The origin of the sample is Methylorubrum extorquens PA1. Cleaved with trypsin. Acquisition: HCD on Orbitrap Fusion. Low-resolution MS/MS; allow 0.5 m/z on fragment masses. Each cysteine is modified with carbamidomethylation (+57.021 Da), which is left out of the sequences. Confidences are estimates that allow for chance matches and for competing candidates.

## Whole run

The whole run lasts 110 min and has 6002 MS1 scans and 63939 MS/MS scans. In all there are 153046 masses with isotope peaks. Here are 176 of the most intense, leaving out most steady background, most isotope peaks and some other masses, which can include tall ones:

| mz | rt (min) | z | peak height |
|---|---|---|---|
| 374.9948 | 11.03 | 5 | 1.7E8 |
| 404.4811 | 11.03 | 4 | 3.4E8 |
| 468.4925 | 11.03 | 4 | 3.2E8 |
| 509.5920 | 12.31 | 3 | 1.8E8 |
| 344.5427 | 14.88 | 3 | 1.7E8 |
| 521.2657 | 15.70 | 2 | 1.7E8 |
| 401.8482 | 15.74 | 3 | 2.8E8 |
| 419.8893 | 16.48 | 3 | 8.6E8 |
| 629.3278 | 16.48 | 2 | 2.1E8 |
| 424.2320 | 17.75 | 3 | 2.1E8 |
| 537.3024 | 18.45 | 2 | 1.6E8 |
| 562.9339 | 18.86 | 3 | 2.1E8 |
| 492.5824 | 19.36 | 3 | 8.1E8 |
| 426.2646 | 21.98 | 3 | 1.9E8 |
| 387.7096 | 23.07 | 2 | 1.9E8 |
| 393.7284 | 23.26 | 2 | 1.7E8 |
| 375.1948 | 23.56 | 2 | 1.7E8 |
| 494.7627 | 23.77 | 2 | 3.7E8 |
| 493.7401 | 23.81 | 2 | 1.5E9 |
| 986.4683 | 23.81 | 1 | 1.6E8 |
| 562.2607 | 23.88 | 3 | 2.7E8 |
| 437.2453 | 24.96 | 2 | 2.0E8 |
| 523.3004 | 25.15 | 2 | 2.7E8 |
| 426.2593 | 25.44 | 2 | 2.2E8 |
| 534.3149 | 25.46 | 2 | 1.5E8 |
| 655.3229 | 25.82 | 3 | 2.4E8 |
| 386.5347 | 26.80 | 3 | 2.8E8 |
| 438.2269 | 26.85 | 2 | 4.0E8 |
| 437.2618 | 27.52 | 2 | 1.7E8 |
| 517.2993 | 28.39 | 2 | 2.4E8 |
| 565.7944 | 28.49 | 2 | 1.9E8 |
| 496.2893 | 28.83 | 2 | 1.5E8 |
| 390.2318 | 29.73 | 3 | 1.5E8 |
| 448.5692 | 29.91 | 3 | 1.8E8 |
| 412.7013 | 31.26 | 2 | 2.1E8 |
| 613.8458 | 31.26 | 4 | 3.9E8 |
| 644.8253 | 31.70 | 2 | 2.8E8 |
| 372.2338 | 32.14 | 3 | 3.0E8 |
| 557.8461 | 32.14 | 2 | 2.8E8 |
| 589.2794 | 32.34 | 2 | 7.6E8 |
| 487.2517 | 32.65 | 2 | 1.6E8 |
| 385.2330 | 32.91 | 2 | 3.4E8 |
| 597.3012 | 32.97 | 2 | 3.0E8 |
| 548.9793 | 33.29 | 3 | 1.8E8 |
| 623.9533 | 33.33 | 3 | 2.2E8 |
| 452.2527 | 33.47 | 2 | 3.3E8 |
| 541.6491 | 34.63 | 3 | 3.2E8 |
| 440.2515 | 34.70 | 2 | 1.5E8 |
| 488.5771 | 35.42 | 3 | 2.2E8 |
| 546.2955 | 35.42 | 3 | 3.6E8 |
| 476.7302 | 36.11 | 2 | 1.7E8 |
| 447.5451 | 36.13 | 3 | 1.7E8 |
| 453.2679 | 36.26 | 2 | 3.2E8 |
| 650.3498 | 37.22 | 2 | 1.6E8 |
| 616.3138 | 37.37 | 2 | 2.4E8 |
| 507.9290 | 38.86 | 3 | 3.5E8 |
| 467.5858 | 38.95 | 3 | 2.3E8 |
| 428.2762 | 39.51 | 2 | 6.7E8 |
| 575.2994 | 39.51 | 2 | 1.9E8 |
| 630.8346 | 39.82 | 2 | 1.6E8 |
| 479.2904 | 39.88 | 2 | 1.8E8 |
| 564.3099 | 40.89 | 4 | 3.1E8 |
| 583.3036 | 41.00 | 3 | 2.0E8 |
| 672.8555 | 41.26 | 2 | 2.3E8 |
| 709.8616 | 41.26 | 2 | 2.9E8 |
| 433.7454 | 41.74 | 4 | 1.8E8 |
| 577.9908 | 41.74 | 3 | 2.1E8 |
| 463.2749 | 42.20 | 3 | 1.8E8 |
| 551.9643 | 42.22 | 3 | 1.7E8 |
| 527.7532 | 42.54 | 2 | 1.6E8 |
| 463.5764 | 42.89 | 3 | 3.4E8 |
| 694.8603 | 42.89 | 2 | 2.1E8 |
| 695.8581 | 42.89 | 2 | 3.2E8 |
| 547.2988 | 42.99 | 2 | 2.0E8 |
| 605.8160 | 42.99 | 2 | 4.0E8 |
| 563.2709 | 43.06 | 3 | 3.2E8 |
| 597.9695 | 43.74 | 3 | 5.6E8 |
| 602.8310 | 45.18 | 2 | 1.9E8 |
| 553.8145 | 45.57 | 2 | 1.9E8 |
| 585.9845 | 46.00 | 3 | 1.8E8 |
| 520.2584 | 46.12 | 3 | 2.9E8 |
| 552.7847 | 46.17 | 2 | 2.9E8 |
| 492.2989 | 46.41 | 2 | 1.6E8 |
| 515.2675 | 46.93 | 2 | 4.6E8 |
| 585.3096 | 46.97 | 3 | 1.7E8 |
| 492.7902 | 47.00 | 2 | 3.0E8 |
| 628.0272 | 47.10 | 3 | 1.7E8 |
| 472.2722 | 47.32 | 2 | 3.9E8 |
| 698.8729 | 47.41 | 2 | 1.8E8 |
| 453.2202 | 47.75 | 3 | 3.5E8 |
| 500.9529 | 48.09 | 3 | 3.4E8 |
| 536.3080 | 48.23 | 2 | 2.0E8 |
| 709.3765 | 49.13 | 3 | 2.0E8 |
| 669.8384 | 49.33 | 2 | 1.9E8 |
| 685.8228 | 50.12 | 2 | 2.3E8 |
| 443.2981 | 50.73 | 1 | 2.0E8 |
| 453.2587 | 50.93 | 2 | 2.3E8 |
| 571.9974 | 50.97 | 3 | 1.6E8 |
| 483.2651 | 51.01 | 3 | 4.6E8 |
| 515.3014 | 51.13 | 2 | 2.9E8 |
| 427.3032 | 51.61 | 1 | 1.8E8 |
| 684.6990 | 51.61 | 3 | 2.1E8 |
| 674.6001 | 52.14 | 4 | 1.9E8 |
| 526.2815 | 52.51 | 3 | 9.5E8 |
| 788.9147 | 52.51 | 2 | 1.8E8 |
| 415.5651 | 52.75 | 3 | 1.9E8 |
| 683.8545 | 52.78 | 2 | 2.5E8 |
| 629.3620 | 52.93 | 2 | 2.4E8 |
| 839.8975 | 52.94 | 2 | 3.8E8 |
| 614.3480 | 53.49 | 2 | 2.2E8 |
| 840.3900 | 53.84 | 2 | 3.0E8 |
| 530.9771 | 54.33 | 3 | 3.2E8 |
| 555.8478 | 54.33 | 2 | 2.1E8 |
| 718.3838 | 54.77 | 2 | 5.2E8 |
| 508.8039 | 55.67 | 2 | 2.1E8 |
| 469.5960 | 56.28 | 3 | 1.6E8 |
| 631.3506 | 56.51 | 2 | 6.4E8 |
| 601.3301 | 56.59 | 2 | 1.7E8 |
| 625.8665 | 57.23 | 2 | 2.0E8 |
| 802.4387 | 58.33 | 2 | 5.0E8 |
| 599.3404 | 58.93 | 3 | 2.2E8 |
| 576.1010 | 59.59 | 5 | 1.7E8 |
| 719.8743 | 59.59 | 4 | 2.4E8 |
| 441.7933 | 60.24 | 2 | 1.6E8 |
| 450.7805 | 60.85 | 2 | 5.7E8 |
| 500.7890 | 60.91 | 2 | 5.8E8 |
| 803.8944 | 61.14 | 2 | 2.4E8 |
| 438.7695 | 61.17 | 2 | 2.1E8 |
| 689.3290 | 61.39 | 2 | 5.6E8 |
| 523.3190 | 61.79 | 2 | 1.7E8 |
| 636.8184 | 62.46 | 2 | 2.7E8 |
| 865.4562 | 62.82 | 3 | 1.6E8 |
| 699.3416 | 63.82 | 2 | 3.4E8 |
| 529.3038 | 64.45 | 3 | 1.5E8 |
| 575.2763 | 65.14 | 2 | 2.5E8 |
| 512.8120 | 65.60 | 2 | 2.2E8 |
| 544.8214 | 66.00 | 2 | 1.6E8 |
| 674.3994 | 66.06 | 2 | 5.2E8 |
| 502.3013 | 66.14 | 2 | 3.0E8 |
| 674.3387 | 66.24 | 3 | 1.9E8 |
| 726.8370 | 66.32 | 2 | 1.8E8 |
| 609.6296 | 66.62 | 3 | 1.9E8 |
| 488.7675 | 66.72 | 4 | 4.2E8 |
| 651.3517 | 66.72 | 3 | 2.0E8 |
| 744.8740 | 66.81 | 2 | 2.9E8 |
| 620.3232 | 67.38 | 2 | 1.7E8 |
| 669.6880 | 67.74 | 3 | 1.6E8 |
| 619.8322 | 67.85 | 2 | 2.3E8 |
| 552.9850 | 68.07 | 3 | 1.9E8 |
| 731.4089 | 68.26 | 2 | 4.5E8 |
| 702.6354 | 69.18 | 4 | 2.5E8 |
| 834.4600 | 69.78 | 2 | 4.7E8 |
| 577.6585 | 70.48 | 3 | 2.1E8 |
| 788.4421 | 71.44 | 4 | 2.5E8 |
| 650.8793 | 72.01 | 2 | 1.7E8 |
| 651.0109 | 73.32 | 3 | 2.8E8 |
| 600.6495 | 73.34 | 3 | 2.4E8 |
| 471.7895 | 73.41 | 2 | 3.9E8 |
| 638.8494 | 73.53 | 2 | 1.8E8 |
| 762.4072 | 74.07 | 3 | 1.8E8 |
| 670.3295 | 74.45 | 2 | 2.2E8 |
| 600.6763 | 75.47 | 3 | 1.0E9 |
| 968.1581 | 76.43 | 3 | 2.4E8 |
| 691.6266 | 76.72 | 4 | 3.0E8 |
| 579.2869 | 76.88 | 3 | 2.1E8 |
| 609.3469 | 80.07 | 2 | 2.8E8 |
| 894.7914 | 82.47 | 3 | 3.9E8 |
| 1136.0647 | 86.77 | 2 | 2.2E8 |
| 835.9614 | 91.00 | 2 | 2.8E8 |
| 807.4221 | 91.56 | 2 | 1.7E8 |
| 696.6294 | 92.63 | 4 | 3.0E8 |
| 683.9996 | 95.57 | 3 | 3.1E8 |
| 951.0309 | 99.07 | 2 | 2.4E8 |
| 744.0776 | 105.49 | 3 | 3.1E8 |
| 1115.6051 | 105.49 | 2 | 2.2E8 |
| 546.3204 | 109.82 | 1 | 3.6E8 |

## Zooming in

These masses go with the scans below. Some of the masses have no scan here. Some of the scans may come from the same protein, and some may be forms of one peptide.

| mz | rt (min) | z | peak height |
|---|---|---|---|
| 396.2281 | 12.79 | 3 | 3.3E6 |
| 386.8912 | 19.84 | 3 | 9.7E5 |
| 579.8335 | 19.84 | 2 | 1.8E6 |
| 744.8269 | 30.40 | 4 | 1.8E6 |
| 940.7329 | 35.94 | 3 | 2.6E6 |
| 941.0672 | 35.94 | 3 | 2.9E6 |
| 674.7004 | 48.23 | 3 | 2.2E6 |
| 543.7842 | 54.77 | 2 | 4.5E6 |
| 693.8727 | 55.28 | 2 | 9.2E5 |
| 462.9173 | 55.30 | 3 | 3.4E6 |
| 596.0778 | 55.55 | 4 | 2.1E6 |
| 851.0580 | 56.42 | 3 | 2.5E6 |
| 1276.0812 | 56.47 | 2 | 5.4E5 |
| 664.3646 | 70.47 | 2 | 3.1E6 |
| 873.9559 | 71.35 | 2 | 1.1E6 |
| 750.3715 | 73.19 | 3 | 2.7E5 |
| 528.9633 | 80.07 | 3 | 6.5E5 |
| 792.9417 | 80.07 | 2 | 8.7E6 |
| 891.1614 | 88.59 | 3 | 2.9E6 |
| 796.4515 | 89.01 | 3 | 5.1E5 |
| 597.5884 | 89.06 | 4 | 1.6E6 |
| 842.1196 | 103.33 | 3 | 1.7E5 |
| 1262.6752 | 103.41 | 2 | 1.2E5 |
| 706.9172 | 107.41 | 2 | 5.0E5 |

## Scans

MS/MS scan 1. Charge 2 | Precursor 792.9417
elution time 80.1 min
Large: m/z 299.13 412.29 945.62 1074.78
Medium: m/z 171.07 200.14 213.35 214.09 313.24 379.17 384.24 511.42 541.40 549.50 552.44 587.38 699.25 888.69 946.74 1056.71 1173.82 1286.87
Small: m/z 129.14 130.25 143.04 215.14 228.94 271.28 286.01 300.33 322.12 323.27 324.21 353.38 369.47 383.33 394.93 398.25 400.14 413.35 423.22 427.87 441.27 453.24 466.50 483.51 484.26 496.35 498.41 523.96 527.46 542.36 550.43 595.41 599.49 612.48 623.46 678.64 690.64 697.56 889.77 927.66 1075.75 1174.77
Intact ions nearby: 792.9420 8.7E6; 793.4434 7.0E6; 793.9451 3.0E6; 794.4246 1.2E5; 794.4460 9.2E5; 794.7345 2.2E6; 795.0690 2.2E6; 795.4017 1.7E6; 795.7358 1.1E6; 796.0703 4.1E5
Shortlist:
#1 VAQIVEGPIEGLGFR - very high, 99%
From: Ribosome maturation factor RimP (rimP, A9W685, Methylorubrum extorquens)
What each peak is:
  322.12 y2
  379.17 y3
  549.50 y5
  678.64 y6
  888.69 y8
  945.62 y9
  1074.78 y10
  1173.82 y11
  587.38 y11++
  1286.87 y12
  171.07 b2
  299.13 b3
  412.29 b4
  511.42 b5
  697.56 b7
  927.66 y9-H2O
  1056.71 y10-H2O
  699.25 y13-H2O++
  623.46 b6-NH3
  271.28 a3
  384.24 a4
  483.51 a5
  612.48 a6
  413.35 b4 iso1
  550.43 y5 iso1
  889.77 y8 iso1
  946.74 y9 iso1
  1174.77 y11 iso1

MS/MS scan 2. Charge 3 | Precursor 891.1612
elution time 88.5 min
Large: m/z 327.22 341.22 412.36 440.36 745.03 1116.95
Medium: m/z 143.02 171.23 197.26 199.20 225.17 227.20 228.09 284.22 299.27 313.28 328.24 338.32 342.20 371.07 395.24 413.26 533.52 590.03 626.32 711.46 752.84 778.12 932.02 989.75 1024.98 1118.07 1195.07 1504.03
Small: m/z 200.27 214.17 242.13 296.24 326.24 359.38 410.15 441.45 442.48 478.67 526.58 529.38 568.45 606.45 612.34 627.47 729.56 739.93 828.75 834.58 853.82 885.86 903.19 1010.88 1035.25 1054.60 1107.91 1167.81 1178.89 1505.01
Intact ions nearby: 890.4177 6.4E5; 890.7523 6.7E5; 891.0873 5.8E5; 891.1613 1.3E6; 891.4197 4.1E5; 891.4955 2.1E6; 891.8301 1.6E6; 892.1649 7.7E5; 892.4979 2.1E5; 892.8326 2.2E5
Shortlist:
#1 GIIGVPSADGTTVPIDLPDVKPGLPSR - very high, 99%
From: Ribosome maturation factor RimP (rimP, A9W685, Methylorubrum extorquens)
What each peak is:
  529.38 y5
  626.32 y6
  533.52 y10++
  590.03 y11++
  752.84 y14++
  903.19 y17++
  1024.98 y20++
  1116.95 y22++
  745.03 y22+++
  778.12 y23+++
  1195.07 y24++
  834.58 y25+++
  284.22 b3
  341.22 b4
  440.36 b5
  606.45 b7-H2O
  313.28 a4
  412.36 a5
  171.23 b2 or b4++
  441.45 b5 iso1
  627.47 y6 iso1

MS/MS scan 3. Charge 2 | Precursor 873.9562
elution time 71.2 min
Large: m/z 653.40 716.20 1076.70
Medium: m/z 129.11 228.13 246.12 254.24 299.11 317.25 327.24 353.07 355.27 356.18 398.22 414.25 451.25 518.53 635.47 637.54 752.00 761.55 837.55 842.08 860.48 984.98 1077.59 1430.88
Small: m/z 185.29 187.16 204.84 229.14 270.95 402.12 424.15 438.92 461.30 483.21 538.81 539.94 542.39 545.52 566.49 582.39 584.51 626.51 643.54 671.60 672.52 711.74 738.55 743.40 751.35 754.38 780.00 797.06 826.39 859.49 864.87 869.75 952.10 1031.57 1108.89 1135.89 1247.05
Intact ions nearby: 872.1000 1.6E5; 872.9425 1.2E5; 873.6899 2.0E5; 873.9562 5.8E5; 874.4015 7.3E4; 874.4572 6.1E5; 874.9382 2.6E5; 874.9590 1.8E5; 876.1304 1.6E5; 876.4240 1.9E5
Shortlist:
#1 SGTAPSGLPAATVADLYR - very high, 99%
From: a variant or close relative of Uncharacterized protein (Q9FA39, Methylorubrum extorquens)
What each peak is:
  451.25 y3
  566.49 y4
  637.54 y5
  837.55 y7
  1076.70 y10
  538.81 y10++
  1430.88 y14
  716.20 y14++
  246.12 b3
  317.25 b4
  414.25 b5
  228.13 b3-H2O
  299.11 b4-H2O
  483.21 b6-H2O
  653.40 b8-H2O
  643.54 a8
  1077.59 y10 iso1

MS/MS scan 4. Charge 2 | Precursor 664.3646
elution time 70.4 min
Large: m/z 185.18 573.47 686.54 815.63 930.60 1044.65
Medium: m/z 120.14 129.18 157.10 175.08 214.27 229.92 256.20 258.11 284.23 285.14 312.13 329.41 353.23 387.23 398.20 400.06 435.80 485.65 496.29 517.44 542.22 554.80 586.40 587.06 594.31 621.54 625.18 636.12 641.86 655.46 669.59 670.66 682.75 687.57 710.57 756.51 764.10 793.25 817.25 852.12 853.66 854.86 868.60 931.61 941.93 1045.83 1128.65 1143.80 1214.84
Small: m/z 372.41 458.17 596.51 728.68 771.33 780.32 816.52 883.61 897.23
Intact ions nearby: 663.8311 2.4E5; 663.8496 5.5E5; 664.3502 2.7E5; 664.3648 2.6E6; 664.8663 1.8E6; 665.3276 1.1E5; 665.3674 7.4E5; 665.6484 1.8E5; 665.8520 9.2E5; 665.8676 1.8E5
Shortlist:
#1 IAVNDELGELVR - very high, 99%
From: Ribosomal RNA small subunit methyltransferase H (rsmH, A9VW37, Methylorubrum extorquens)
What each peak is:
  175.08 y1
  387.23 y3
  573.47 y5
  686.54 y6
  815.63 y7
  930.60 y8
  1044.65 y9
  1143.80 y10
  1214.84 y11
  185.18 b2
  284.23 b3
  398.20 b4
  669.59 y6-NH3
  496.29 b5-NH3
  157.10 a2 or y1-H2O
  256.20 a3 or y2-H2O
  655.46 p-H2O++
  687.57 y6 iso1
  816.52 y7 iso1
  931.61 y8 iso1
  1045.83 y9 iso1

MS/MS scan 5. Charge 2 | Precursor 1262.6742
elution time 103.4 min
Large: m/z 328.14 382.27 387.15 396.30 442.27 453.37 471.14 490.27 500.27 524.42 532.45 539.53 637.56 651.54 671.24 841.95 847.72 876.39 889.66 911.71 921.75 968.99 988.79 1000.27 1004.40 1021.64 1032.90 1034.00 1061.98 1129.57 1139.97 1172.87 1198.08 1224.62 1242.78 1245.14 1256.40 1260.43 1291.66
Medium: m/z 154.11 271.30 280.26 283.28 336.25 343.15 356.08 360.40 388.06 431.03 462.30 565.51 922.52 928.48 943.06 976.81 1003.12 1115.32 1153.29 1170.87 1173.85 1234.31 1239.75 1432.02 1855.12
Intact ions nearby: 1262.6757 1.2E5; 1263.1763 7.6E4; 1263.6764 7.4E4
Shortlist:
#1 AQAQASLAGLDLAAAPVEPLLAYDR - high, 90%
From: Uncharacterized protein (Q9FA39, Methylorubrum extorquens)
What each peak is:
  453.37 y3
  524.42 y4
  637.56 y5
  847.72 y7
  976.81 y8
  1172.87 y10
  1855.12 y18
  928.48 y18++
  271.30 b3
  911.71 b10
  1139.97 b12
  382.27 b4-NH3
  539.53 b6-H2O
  1432.02 b16-H2O
  1173.85 y10 iso1

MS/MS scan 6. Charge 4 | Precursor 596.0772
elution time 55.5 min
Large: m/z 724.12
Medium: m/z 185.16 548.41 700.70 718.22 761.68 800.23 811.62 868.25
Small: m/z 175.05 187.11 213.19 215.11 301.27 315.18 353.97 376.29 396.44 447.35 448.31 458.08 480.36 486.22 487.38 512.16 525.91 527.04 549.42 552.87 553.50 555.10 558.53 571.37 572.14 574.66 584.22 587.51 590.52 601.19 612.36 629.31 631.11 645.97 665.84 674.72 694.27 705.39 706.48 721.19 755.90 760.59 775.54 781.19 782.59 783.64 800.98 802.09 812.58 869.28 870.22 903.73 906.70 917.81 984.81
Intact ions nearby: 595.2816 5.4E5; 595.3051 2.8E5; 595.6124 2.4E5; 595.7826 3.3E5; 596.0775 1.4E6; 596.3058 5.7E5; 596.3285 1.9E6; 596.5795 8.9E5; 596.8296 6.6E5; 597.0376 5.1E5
Shortlist:
#1 VIAIDRDPTAIRGGADLVTASGGR - very high, 99%
From: Ribosomal RNA small subunit methyltransferase H (rsmH, A9VW37, Methylorubrum extorquens)
What each peak is:
  376.29 y4
  447.35 y5
  548.41 y6
  760.59 y8
  800.23 y17++
  724.12 y22+++
  761.68 y23+++
  213.19 b2
  783.64 b7
  811.62 b16++
  868.25 b17++
  185.16 a2
  549.42 y6 iso1

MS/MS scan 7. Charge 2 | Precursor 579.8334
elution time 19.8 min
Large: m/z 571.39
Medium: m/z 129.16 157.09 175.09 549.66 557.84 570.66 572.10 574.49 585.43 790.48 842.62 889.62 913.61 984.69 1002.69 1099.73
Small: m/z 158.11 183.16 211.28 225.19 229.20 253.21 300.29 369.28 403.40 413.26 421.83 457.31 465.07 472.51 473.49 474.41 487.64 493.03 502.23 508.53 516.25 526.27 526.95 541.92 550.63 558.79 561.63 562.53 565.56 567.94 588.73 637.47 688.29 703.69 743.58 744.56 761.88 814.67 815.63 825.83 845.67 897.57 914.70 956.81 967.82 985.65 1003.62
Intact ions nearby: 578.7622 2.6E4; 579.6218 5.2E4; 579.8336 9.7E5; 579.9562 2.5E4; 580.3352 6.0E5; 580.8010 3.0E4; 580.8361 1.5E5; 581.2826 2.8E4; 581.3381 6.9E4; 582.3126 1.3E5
Shortlist:
#1 RLVSETGVAAR - very high, 99%
From: Ribosome maturation factor RimP (rimP, A9W685, Methylorubrum extorquens)
What each peak is:
  175.09 y1
  473.49 y5
  574.49 y6
  790.48 y8
  889.62 y9
  1002.69 y10
  369.28 b3
  585.43 b5
  743.58 b7
  842.62 b8
  913.61 b9
  984.69 b10
  229.20 y2-NH3
  300.29 y3-NH3
  253.21 b2-NH3
  129.16 a1
  744.56 b7 iso1
  914.70 b9 iso1
  1003.62 y10 iso1

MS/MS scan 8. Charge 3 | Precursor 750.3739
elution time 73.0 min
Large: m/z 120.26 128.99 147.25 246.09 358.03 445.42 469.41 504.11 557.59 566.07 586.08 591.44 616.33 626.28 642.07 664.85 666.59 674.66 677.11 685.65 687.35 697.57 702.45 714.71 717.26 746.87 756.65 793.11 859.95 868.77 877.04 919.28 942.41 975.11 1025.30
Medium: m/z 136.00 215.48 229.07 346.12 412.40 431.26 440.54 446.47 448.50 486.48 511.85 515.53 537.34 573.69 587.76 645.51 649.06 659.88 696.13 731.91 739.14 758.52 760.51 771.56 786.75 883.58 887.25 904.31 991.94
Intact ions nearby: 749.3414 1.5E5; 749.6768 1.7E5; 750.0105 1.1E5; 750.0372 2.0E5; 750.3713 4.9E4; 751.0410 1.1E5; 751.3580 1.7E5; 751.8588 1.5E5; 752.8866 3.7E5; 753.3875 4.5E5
Shortlist: no peptide assigned

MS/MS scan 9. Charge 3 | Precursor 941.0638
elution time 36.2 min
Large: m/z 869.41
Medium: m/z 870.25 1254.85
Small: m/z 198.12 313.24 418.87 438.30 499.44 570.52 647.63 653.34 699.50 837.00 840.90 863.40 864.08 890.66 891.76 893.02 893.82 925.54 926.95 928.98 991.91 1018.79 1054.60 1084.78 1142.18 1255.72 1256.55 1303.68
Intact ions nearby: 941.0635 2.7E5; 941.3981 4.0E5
Shortlist:
#1 GSAPPQDGEEGDEEEGAEAEHEAPQVR via the M+1 peak - low, 55%
#2 GSAPPQ[Deamidated]DGEEGDEEEGAEAEHEAPQVR - very low, 10%
From: Ribosome maturation factor RimP (rimP, A9W685, Methylorubrum extorquens), if the peptide is right
What each peak is, taking the likeliest candidate:
  647.63 y12++
  991.91 y18++
  1084.78 y20++
  1142.18 y21++
  1254.85 y23++
  837.00 y23+++
  869.41 y24+++

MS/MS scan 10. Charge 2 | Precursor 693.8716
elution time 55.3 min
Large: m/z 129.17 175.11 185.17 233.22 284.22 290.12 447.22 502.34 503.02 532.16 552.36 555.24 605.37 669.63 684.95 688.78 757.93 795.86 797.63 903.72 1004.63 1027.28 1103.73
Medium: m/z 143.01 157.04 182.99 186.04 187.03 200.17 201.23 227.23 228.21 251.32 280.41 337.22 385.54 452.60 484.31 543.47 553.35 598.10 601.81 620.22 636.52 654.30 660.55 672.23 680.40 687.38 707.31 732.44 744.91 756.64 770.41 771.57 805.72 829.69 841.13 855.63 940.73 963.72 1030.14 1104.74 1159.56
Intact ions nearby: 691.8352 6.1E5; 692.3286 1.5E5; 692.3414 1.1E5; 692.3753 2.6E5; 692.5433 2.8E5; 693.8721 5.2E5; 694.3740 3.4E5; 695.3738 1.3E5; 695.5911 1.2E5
Shortlist:
#1 LAVVTFHSLEDR - very high, 99%
From: Ribosomal RNA small subunit methyltransferase H (rsmH, A9VW37, Methylorubrum extorquens)
What each peak is:
  175.11 y1
  290.12 y2
  532.16 y4
  756.64 y6
  903.72 y7
  1004.63 y8
  503.02 y8++
  1103.73 y9
  552.36 y9++
  601.81 y10++
  185.17 b2
  284.22 b3
  484.31 b5
  855.63 b8
  543.47 y9-H2O++
  157.04 a2 or y1-H2O
  684.95 p-H2O++
  1104.74 y9 iso1

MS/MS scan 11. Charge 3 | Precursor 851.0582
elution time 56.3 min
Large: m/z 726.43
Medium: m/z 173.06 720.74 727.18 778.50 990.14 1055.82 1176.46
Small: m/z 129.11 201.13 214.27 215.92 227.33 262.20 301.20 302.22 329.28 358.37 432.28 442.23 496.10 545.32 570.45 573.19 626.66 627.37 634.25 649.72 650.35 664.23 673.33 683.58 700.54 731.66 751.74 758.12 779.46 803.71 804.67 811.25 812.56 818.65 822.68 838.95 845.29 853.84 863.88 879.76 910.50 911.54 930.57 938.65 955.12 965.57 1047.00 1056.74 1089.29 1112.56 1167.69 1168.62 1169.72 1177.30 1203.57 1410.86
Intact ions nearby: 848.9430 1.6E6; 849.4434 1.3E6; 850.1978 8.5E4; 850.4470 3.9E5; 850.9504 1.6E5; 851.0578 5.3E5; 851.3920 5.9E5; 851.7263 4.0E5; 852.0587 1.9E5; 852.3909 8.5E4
Shortlist:
#1 TVQIMAERPDGTMGVDECEAVSR - high, 90%
From: Ribosome maturation factor RimP (rimP, A9W685, Methylorubrum extorquens)
What each peak is:
  262.20 y2
  432.28 y4
  965.57 y8
  990.14 y18++
  1055.82 y19++
  1176.46 y21++
  201.13 b2
  329.28 b3
  442.23 b4
  573.19 b5
  650.35 b12++
  778.50 y21-H2O+++
  173.06 a2
  301.20 a3

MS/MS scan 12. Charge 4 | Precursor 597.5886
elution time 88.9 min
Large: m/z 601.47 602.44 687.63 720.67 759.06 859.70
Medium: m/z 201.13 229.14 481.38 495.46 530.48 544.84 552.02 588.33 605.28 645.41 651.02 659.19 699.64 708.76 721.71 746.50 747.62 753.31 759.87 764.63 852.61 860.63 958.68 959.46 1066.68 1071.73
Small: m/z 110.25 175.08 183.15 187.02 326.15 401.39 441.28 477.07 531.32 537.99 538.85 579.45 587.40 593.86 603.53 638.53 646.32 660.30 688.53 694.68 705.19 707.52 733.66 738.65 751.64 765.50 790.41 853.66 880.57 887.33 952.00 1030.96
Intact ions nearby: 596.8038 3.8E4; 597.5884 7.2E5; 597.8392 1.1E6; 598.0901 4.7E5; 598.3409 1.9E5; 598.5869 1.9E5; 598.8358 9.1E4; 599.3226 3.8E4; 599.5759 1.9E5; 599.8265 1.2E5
Shortlist:
#1 IDVPLRDLGEAHLVLTDELIR - very high, 99%
From: Ribosome maturation factor RimP (rimP, A9W685, Methylorubrum extorquens)
What each peak is:
  175.08 y1
  401.39 y3
  530.48 y4
  645.41 y5
  746.50 y6
  859.70 y7
  958.68 y8
  1071.73 y9
  605.28 y10++
  705.19 y12++
  733.66 y13++
  1030.96 y18++
  687.63 y18+++
  720.67 y19+++
  759.06 y20+++
  229.14 b2
  659.19 b12++
  201.13 a2 or y3++
  110.25 imm. H
  531.32 y4 iso1
  646.32 y5 iso1
  747.62 y6 iso1
  860.63 y7 iso1

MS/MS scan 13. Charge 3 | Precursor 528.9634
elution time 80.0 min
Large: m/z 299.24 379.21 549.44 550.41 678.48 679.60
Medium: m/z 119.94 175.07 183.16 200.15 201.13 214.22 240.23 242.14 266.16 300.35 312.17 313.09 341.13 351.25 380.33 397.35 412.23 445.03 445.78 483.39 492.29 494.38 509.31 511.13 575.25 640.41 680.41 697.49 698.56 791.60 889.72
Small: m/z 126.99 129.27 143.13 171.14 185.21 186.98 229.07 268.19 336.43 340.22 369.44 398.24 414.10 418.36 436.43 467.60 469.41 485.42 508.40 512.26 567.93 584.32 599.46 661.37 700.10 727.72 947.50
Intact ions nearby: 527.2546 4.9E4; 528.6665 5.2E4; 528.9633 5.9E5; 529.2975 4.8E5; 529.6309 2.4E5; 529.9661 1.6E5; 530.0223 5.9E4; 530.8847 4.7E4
The same neutral mass as scan 1, at another charge and at about the same time. Shared peaks include scan 1's b2, b3, b4, b7, y3, y5 and y6.
Shortlist:
#1 VAQIVEGPIEGLGFR - very high, 99%
From: Ribosome maturation factor RimP (rimP, A9W685, Methylorubrum extorquens)
What each peak is:
  175.07 y1
  379.21 y3
  492.29 y4
  549.44 y5
  678.48 y6
  791.60 y7
  445.03 y8++
  171.14 b2
  299.24 b3
  412.23 b4
  640.41 b6
  697.49 b7
  661.37 y6-NH3
  494.38 b5-NH3
  143.13 a2
  483.39 a5
  119.94 imm. F
  380.33 y3 iso1
  550.41 y5 iso1
  679.60 y6 iso1

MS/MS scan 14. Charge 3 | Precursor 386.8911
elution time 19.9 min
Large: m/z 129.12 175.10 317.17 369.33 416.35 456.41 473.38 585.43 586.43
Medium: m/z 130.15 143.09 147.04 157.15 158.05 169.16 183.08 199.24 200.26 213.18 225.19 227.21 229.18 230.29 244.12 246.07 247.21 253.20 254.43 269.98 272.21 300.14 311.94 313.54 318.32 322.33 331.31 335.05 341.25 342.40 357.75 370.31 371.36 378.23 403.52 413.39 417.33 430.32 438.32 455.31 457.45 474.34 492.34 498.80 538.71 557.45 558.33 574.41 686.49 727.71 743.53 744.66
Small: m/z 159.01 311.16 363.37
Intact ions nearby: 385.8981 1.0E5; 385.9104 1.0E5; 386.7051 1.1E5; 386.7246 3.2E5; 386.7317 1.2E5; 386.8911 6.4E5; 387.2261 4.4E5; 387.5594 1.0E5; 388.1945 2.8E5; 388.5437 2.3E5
Same neutral mass as scan 7, in a different charge state and at about the same time. Shared peaks include scan 7's b3, b5, b7, y1, y5 and y6.
Shortlist:
#1 RLVSETGVAAR - very high, 99%
From: Ribosome maturation factor RimP (rimP, A9W685, Methylorubrum extorquens)
What each peak is:
  175.10 y1
  317.17 y3
  416.35 y4
  473.38 y5
  574.41 y6
  369.33 b3
  456.41 b4
  585.43 b5
  686.49 b6
  743.53 b7
  157.15 y1-H2O
  253.20 b2-NH3
  438.32 b4-H2O
  363.37 b7-H2O++
  129.12 a1
  370.31 b3 iso1
  417.33 y4 iso1
  474.34 y5 iso1

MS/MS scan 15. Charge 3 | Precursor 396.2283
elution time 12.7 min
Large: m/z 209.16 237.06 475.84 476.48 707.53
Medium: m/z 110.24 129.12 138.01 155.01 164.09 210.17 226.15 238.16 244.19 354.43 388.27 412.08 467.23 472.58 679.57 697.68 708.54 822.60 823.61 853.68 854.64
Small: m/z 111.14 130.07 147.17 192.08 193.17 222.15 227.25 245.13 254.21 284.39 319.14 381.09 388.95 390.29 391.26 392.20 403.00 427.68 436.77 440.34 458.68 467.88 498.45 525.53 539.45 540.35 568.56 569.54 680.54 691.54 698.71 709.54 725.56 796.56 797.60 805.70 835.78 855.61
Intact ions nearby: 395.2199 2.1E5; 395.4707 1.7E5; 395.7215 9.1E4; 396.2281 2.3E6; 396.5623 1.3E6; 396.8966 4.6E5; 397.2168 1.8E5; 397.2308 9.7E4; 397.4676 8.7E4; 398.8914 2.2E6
Shortlist:
#1 HVPGVERPAPK - very high, 99%
From: Ribosomal RNA small subunit methyltransferase H (rsmH, A9VW37, Methylorubrum extorquens)
What each peak is:
  147.17 y1
  244.19 y2
  412.08 y4
  568.56 y5
  796.56 y7
  853.68 y8
  475.84 y9++
  525.53 y10++
  237.06 b2
  391.26 b4
  388.27 b7++
  436.77 b8++
  472.58 b9++
  129.12 y1-H2O
  226.15 y2-H2O
  209.16 a2
  392.20 b4 iso1
  797.60 y7 iso1

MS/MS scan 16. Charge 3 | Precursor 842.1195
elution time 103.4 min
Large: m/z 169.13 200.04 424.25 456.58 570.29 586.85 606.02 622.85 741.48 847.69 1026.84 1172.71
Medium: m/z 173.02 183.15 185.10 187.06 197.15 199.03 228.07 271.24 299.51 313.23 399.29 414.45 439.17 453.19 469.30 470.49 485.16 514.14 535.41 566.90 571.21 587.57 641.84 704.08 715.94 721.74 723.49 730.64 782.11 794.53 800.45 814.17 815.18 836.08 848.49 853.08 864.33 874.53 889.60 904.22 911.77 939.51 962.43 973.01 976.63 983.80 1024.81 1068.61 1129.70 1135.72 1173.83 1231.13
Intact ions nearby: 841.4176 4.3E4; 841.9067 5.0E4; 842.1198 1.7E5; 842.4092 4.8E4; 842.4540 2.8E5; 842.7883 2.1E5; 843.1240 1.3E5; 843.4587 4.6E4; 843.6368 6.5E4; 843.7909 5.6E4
Same neutral mass as scan 5, at another charge and at about the same time. Shared peaks include scan 5's b3, b10, y3, y7, y8 and y10.
Shortlist:
#1 AQAQASLAGLDLAAAPVEPLLAYDR - very high, 99%
From: Uncharacterized protein (Q9FA39, Methylorubrum extorquens)
What each peak is:
  453.19 y3
  847.69 y7
  424.25 y7++
  976.63 y8
  1172.71 y10
  586.85 y10++
  864.33 y16++
  200.04 b2
  271.24 b3
  399.29 b4
  470.49 b5
  741.48 b8
  911.77 b10
  456.58 b10++
  1026.84 b11
  570.29 b12++
  606.02 b13++
  641.84 b14++
  183.15 b2-NH3
  723.49 b8-H2O
  848.49 y7 iso1
  1173.83 y10 iso1

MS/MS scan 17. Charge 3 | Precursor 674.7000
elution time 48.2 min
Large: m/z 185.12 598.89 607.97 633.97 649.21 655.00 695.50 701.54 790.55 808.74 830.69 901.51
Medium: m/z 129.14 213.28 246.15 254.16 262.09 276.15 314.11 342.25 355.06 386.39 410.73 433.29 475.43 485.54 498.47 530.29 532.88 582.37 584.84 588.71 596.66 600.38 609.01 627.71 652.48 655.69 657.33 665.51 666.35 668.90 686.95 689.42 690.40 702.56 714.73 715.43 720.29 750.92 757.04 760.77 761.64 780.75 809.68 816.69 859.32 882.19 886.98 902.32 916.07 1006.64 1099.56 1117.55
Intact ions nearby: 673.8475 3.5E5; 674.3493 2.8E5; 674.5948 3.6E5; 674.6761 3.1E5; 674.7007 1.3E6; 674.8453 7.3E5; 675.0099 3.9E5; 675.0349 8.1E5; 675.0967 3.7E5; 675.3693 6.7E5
Shortlist:
#1 LVTKGPVLPSEAETDVNPR - very high, 99%
From: Ribosomal RNA small subunit methyltransferase H (rsmH, A9VW37, Methylorubrum extorquens)
What each peak is:
  386.39 y3
  485.54 y4
  600.38 y5
  701.54 y6
  830.69 y7
  901.51 y8
  1117.55 y10
  607.97 y11++
  213.28 b2
  596.66 b6
  695.50 b7
  808.74 b8
  582.37 y5-H2O
  760.77 b15-H2O++
  668.90 p-H2O+++
  702.56 y6 iso1
  809.68 b8 iso1
  902.32 y8 iso1

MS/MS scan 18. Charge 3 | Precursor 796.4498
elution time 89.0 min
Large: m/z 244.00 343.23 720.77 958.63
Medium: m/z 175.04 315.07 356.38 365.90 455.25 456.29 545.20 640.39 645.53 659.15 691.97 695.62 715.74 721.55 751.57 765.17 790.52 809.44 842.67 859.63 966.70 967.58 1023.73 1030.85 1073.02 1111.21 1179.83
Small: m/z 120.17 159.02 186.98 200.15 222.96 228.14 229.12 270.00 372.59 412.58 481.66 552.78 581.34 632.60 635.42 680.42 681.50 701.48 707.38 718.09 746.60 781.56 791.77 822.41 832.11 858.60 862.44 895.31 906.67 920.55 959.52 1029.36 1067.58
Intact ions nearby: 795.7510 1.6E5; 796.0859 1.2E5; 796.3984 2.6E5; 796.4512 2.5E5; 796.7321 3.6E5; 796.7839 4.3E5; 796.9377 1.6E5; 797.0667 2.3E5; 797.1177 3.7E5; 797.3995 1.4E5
The same neutral mass as scan 12, at another charge and at about the same time. Recurring here: that scan's b12++, y1, y5, y6, y7, y8, y18++ and y19+++.
Shortlist:
#1 IDVPLRDLGEAHLVLTDELIR - very high, 99%
From: Ribosome maturation factor RimP (rimP, A9W685, Methylorubrum extorquens)
What each peak is:
  175.04 y1
  645.53 y5
  746.60 y6
  859.63 y7
  958.63 y8
  640.39 y11++
  1030.85 y18++
  720.77 y19+++
  809.44 b7
  1179.83 b11
  659.15 b12++
  715.74 b13++
  765.17 b14++
  842.67 y7-NH3
  920.55 b17-H2O++
  959.52 y8 iso1

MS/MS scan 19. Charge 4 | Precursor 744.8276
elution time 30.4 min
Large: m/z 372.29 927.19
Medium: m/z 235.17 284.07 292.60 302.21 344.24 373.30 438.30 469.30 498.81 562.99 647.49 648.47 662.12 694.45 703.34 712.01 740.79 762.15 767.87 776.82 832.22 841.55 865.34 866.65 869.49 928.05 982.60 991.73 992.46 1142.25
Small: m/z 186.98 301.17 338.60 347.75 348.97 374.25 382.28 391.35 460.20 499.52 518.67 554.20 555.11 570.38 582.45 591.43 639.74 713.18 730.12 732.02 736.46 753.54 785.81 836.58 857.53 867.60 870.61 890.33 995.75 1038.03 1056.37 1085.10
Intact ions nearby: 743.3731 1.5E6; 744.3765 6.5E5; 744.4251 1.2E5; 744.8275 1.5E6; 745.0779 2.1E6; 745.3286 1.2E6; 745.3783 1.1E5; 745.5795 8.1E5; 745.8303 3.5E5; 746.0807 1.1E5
Shortlist:
#1 RGSAPPQDGEEGDEEEGAEAEHEAPQVR - very high, 99%
From: Ribosome maturation factor RimP (rimP, A9W685, Methylorubrum extorquens)
What each peak is:
  570.38 y5
  836.58 y7
  647.49 y12++
  712.01 y13++
  776.82 y14++
  927.19 y17++
  991.73 y18++
  1142.25 y21++
  869.49 y24+++
  301.17 b3
  372.29 b4
  469.30 b5
  235.17 b5++
  694.45 b7
  347.75 b7++
  562.99 b11++
  591.43 b12++
  982.60 y18-H2O++
  344.24 a4
  284.07 b6++ or b3-NH3
  740.79 p-H2O++++
  373.30 b4 iso1

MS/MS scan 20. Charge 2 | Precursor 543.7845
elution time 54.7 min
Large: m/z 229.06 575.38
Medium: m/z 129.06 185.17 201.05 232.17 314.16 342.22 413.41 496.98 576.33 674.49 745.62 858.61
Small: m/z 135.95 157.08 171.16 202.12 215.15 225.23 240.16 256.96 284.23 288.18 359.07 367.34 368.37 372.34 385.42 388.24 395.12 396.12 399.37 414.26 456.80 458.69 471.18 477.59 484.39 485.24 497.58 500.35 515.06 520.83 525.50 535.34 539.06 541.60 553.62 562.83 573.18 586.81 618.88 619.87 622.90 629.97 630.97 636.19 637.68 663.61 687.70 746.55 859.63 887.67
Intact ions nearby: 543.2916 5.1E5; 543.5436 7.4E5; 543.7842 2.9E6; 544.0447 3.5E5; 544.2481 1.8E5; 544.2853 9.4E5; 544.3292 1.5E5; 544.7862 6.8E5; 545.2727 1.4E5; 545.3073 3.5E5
Shortlist:
#1 VELAVPMDGR - very high, 99%
From: Ribosome maturation factor RimP (rimP, A9W685, Methylorubrum extorquens)
What each peak is:
  232.17 y2
  575.38 y5
  674.49 y6
  745.62 y7
  858.61 y8
  229.06 b2
  342.22 b3
  413.41 b4
  201.05 a2
  314.16 a3
  385.42 a4
  414.26 b4 iso1
  576.33 y5 iso1
  746.55 y7 iso1
  859.63 y8 iso1

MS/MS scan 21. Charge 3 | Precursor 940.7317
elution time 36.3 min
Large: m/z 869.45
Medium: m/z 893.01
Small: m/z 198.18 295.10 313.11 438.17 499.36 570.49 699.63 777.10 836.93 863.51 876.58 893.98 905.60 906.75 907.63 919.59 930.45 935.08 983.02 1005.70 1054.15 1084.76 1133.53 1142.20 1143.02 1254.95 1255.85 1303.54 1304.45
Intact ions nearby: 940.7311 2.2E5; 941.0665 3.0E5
Shortlist:
#1 GSAPPQDGEEGDEEEGAEAEHEAPQVR - high, 90%
From: Ribosome maturation factor RimP (rimP, A9W685, Methylorubrum extorquens)
What each peak is:
  499.36 y4
  1084.76 y20++
  1142.20 y21++
  1254.95 y23++
  836.93 y23+++
  869.45 y24+++
  893.01 b18++ or y25+++

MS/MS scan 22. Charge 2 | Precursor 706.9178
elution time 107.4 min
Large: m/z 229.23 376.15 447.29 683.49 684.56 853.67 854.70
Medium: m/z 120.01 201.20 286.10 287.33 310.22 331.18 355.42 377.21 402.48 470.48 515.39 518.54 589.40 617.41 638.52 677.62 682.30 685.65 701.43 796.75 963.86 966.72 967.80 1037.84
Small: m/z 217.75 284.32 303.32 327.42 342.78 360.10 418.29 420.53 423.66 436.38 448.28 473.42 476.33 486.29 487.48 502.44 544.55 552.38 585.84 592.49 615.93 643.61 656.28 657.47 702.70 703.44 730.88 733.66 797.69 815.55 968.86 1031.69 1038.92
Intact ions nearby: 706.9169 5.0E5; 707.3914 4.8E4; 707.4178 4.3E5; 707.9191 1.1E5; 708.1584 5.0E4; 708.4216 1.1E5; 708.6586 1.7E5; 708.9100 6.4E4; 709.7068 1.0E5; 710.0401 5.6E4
Shortlist:
#1 DLFAIGLPALVGAR - very high, 99%
From: Uncharacterized protein (Q9FA39, Methylorubrum extorquens)
What each peak is:
  303.32 y3
  402.48 y4
  515.39 y5
  683.49 y7
  796.75 y8
  853.67 y9
  966.72 y10
  1037.84 y11
  229.23 b2
  376.15 b3
  447.29 b4
  617.41 b6
  201.20 a2
  589.40 a6
  377.21 b3 iso1
  448.28 b4 iso1
  684.56 y7 iso1
  797.69 y8 iso1
  854.70 y9 iso1
  967.80 y10 iso1
  1038.92 y11 iso1

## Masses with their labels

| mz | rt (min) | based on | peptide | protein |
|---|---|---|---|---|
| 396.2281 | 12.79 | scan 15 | HVPGVERPAPK | rsmH |
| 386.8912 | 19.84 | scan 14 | RLVSETGVAAR | rimP |
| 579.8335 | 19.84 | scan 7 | RLVSETGVAAR | rimP |
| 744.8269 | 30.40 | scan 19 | RGSAPPQDGEEGDEEEGAEAEHEAPQVR | rimP |
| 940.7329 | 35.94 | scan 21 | GSAPPQDGEEGDEEEGAEAEHEAPQVR | rimP |
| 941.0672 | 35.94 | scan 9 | GSAPPQDGEEGDEEEGAEAEHEAPQVR via the M+1 peak (uncertain) | rimP, if the peptide is right |
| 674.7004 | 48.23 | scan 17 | LVTKGPVLPSEAETDVNPR | rsmH |
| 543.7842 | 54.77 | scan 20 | VELAVPMDGR | rimP |
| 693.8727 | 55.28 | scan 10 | LAVVTFHSLEDR | rsmH |
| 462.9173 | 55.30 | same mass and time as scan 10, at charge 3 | LAVVTFHSLEDR | rsmH |
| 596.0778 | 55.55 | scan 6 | VIAIDRDPTAIRGGADLVTASGGR | rsmH |
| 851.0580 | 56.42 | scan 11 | TVQIMAERPDGTMGVDECEAVSR | rimP |
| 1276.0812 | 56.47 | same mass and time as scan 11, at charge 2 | TVQIMAERPDGTMGVDECEAVSR | rimP |
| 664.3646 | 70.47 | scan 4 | IAVNDELGELVR | rsmH |
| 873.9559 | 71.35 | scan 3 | SGTAPSGLPAATVADLYR | a variant or close relative of Uncharacterized protein (Q9FA39) |
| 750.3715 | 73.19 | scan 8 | unlabelled | - |
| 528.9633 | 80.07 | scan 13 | VAQIVEGPIEGLGFR | rimP |
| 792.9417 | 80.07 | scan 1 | VAQIVEGPIEGLGFR | rimP |
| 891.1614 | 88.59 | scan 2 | GIIGVPSADGTTVPIDLPDVKPGLPSR | rimP |
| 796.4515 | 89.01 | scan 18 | IDVPLRDLGEAHLVLTDELIR | rimP |
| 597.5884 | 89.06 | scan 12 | IDVPLRDLGEAHLVLTDELIR | rimP |
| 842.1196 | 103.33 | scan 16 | AQAQASLAGLDLAAAPVEPLLAYDR | Uncharacterized protein (Q9FA39) |
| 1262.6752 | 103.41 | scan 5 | AQAQASLAGLDLAAAPVEPLLAYDR | Uncharacterized protein (Q9FA39) |
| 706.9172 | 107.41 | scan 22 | DLFAIGLPALVGAR | Uncharacterized protein (Q9FA39) |

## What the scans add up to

- Scans 1, 2, 7, 11, 12, 13, 14, 18, 19, 20 and 21: 8 peptides of Ribosome maturation factor RimP (rimP, A9W685, Methylorubrum extorquens). These scans cover residues 8-33, 46-68, 113-122, 127-174 and 179-206 of its 251 residues. Scan 9 may belong here too.
- Scans 3, 5, 16 and 22: 3 peptides of Uncharacterized protein (Q9FA39, Methylorubrum extorquens) or of its close relatives.
- Scans 4, 6, 10, 15 and 17: 5 peptides of Ribosomal RNA small subunit methyltransferase H (rsmH, A9VW37, Methylorubrum extorquens). These scans cover residues 63-86, 224-235, 250-261, 280-290 and 294-312 of its 351 residues.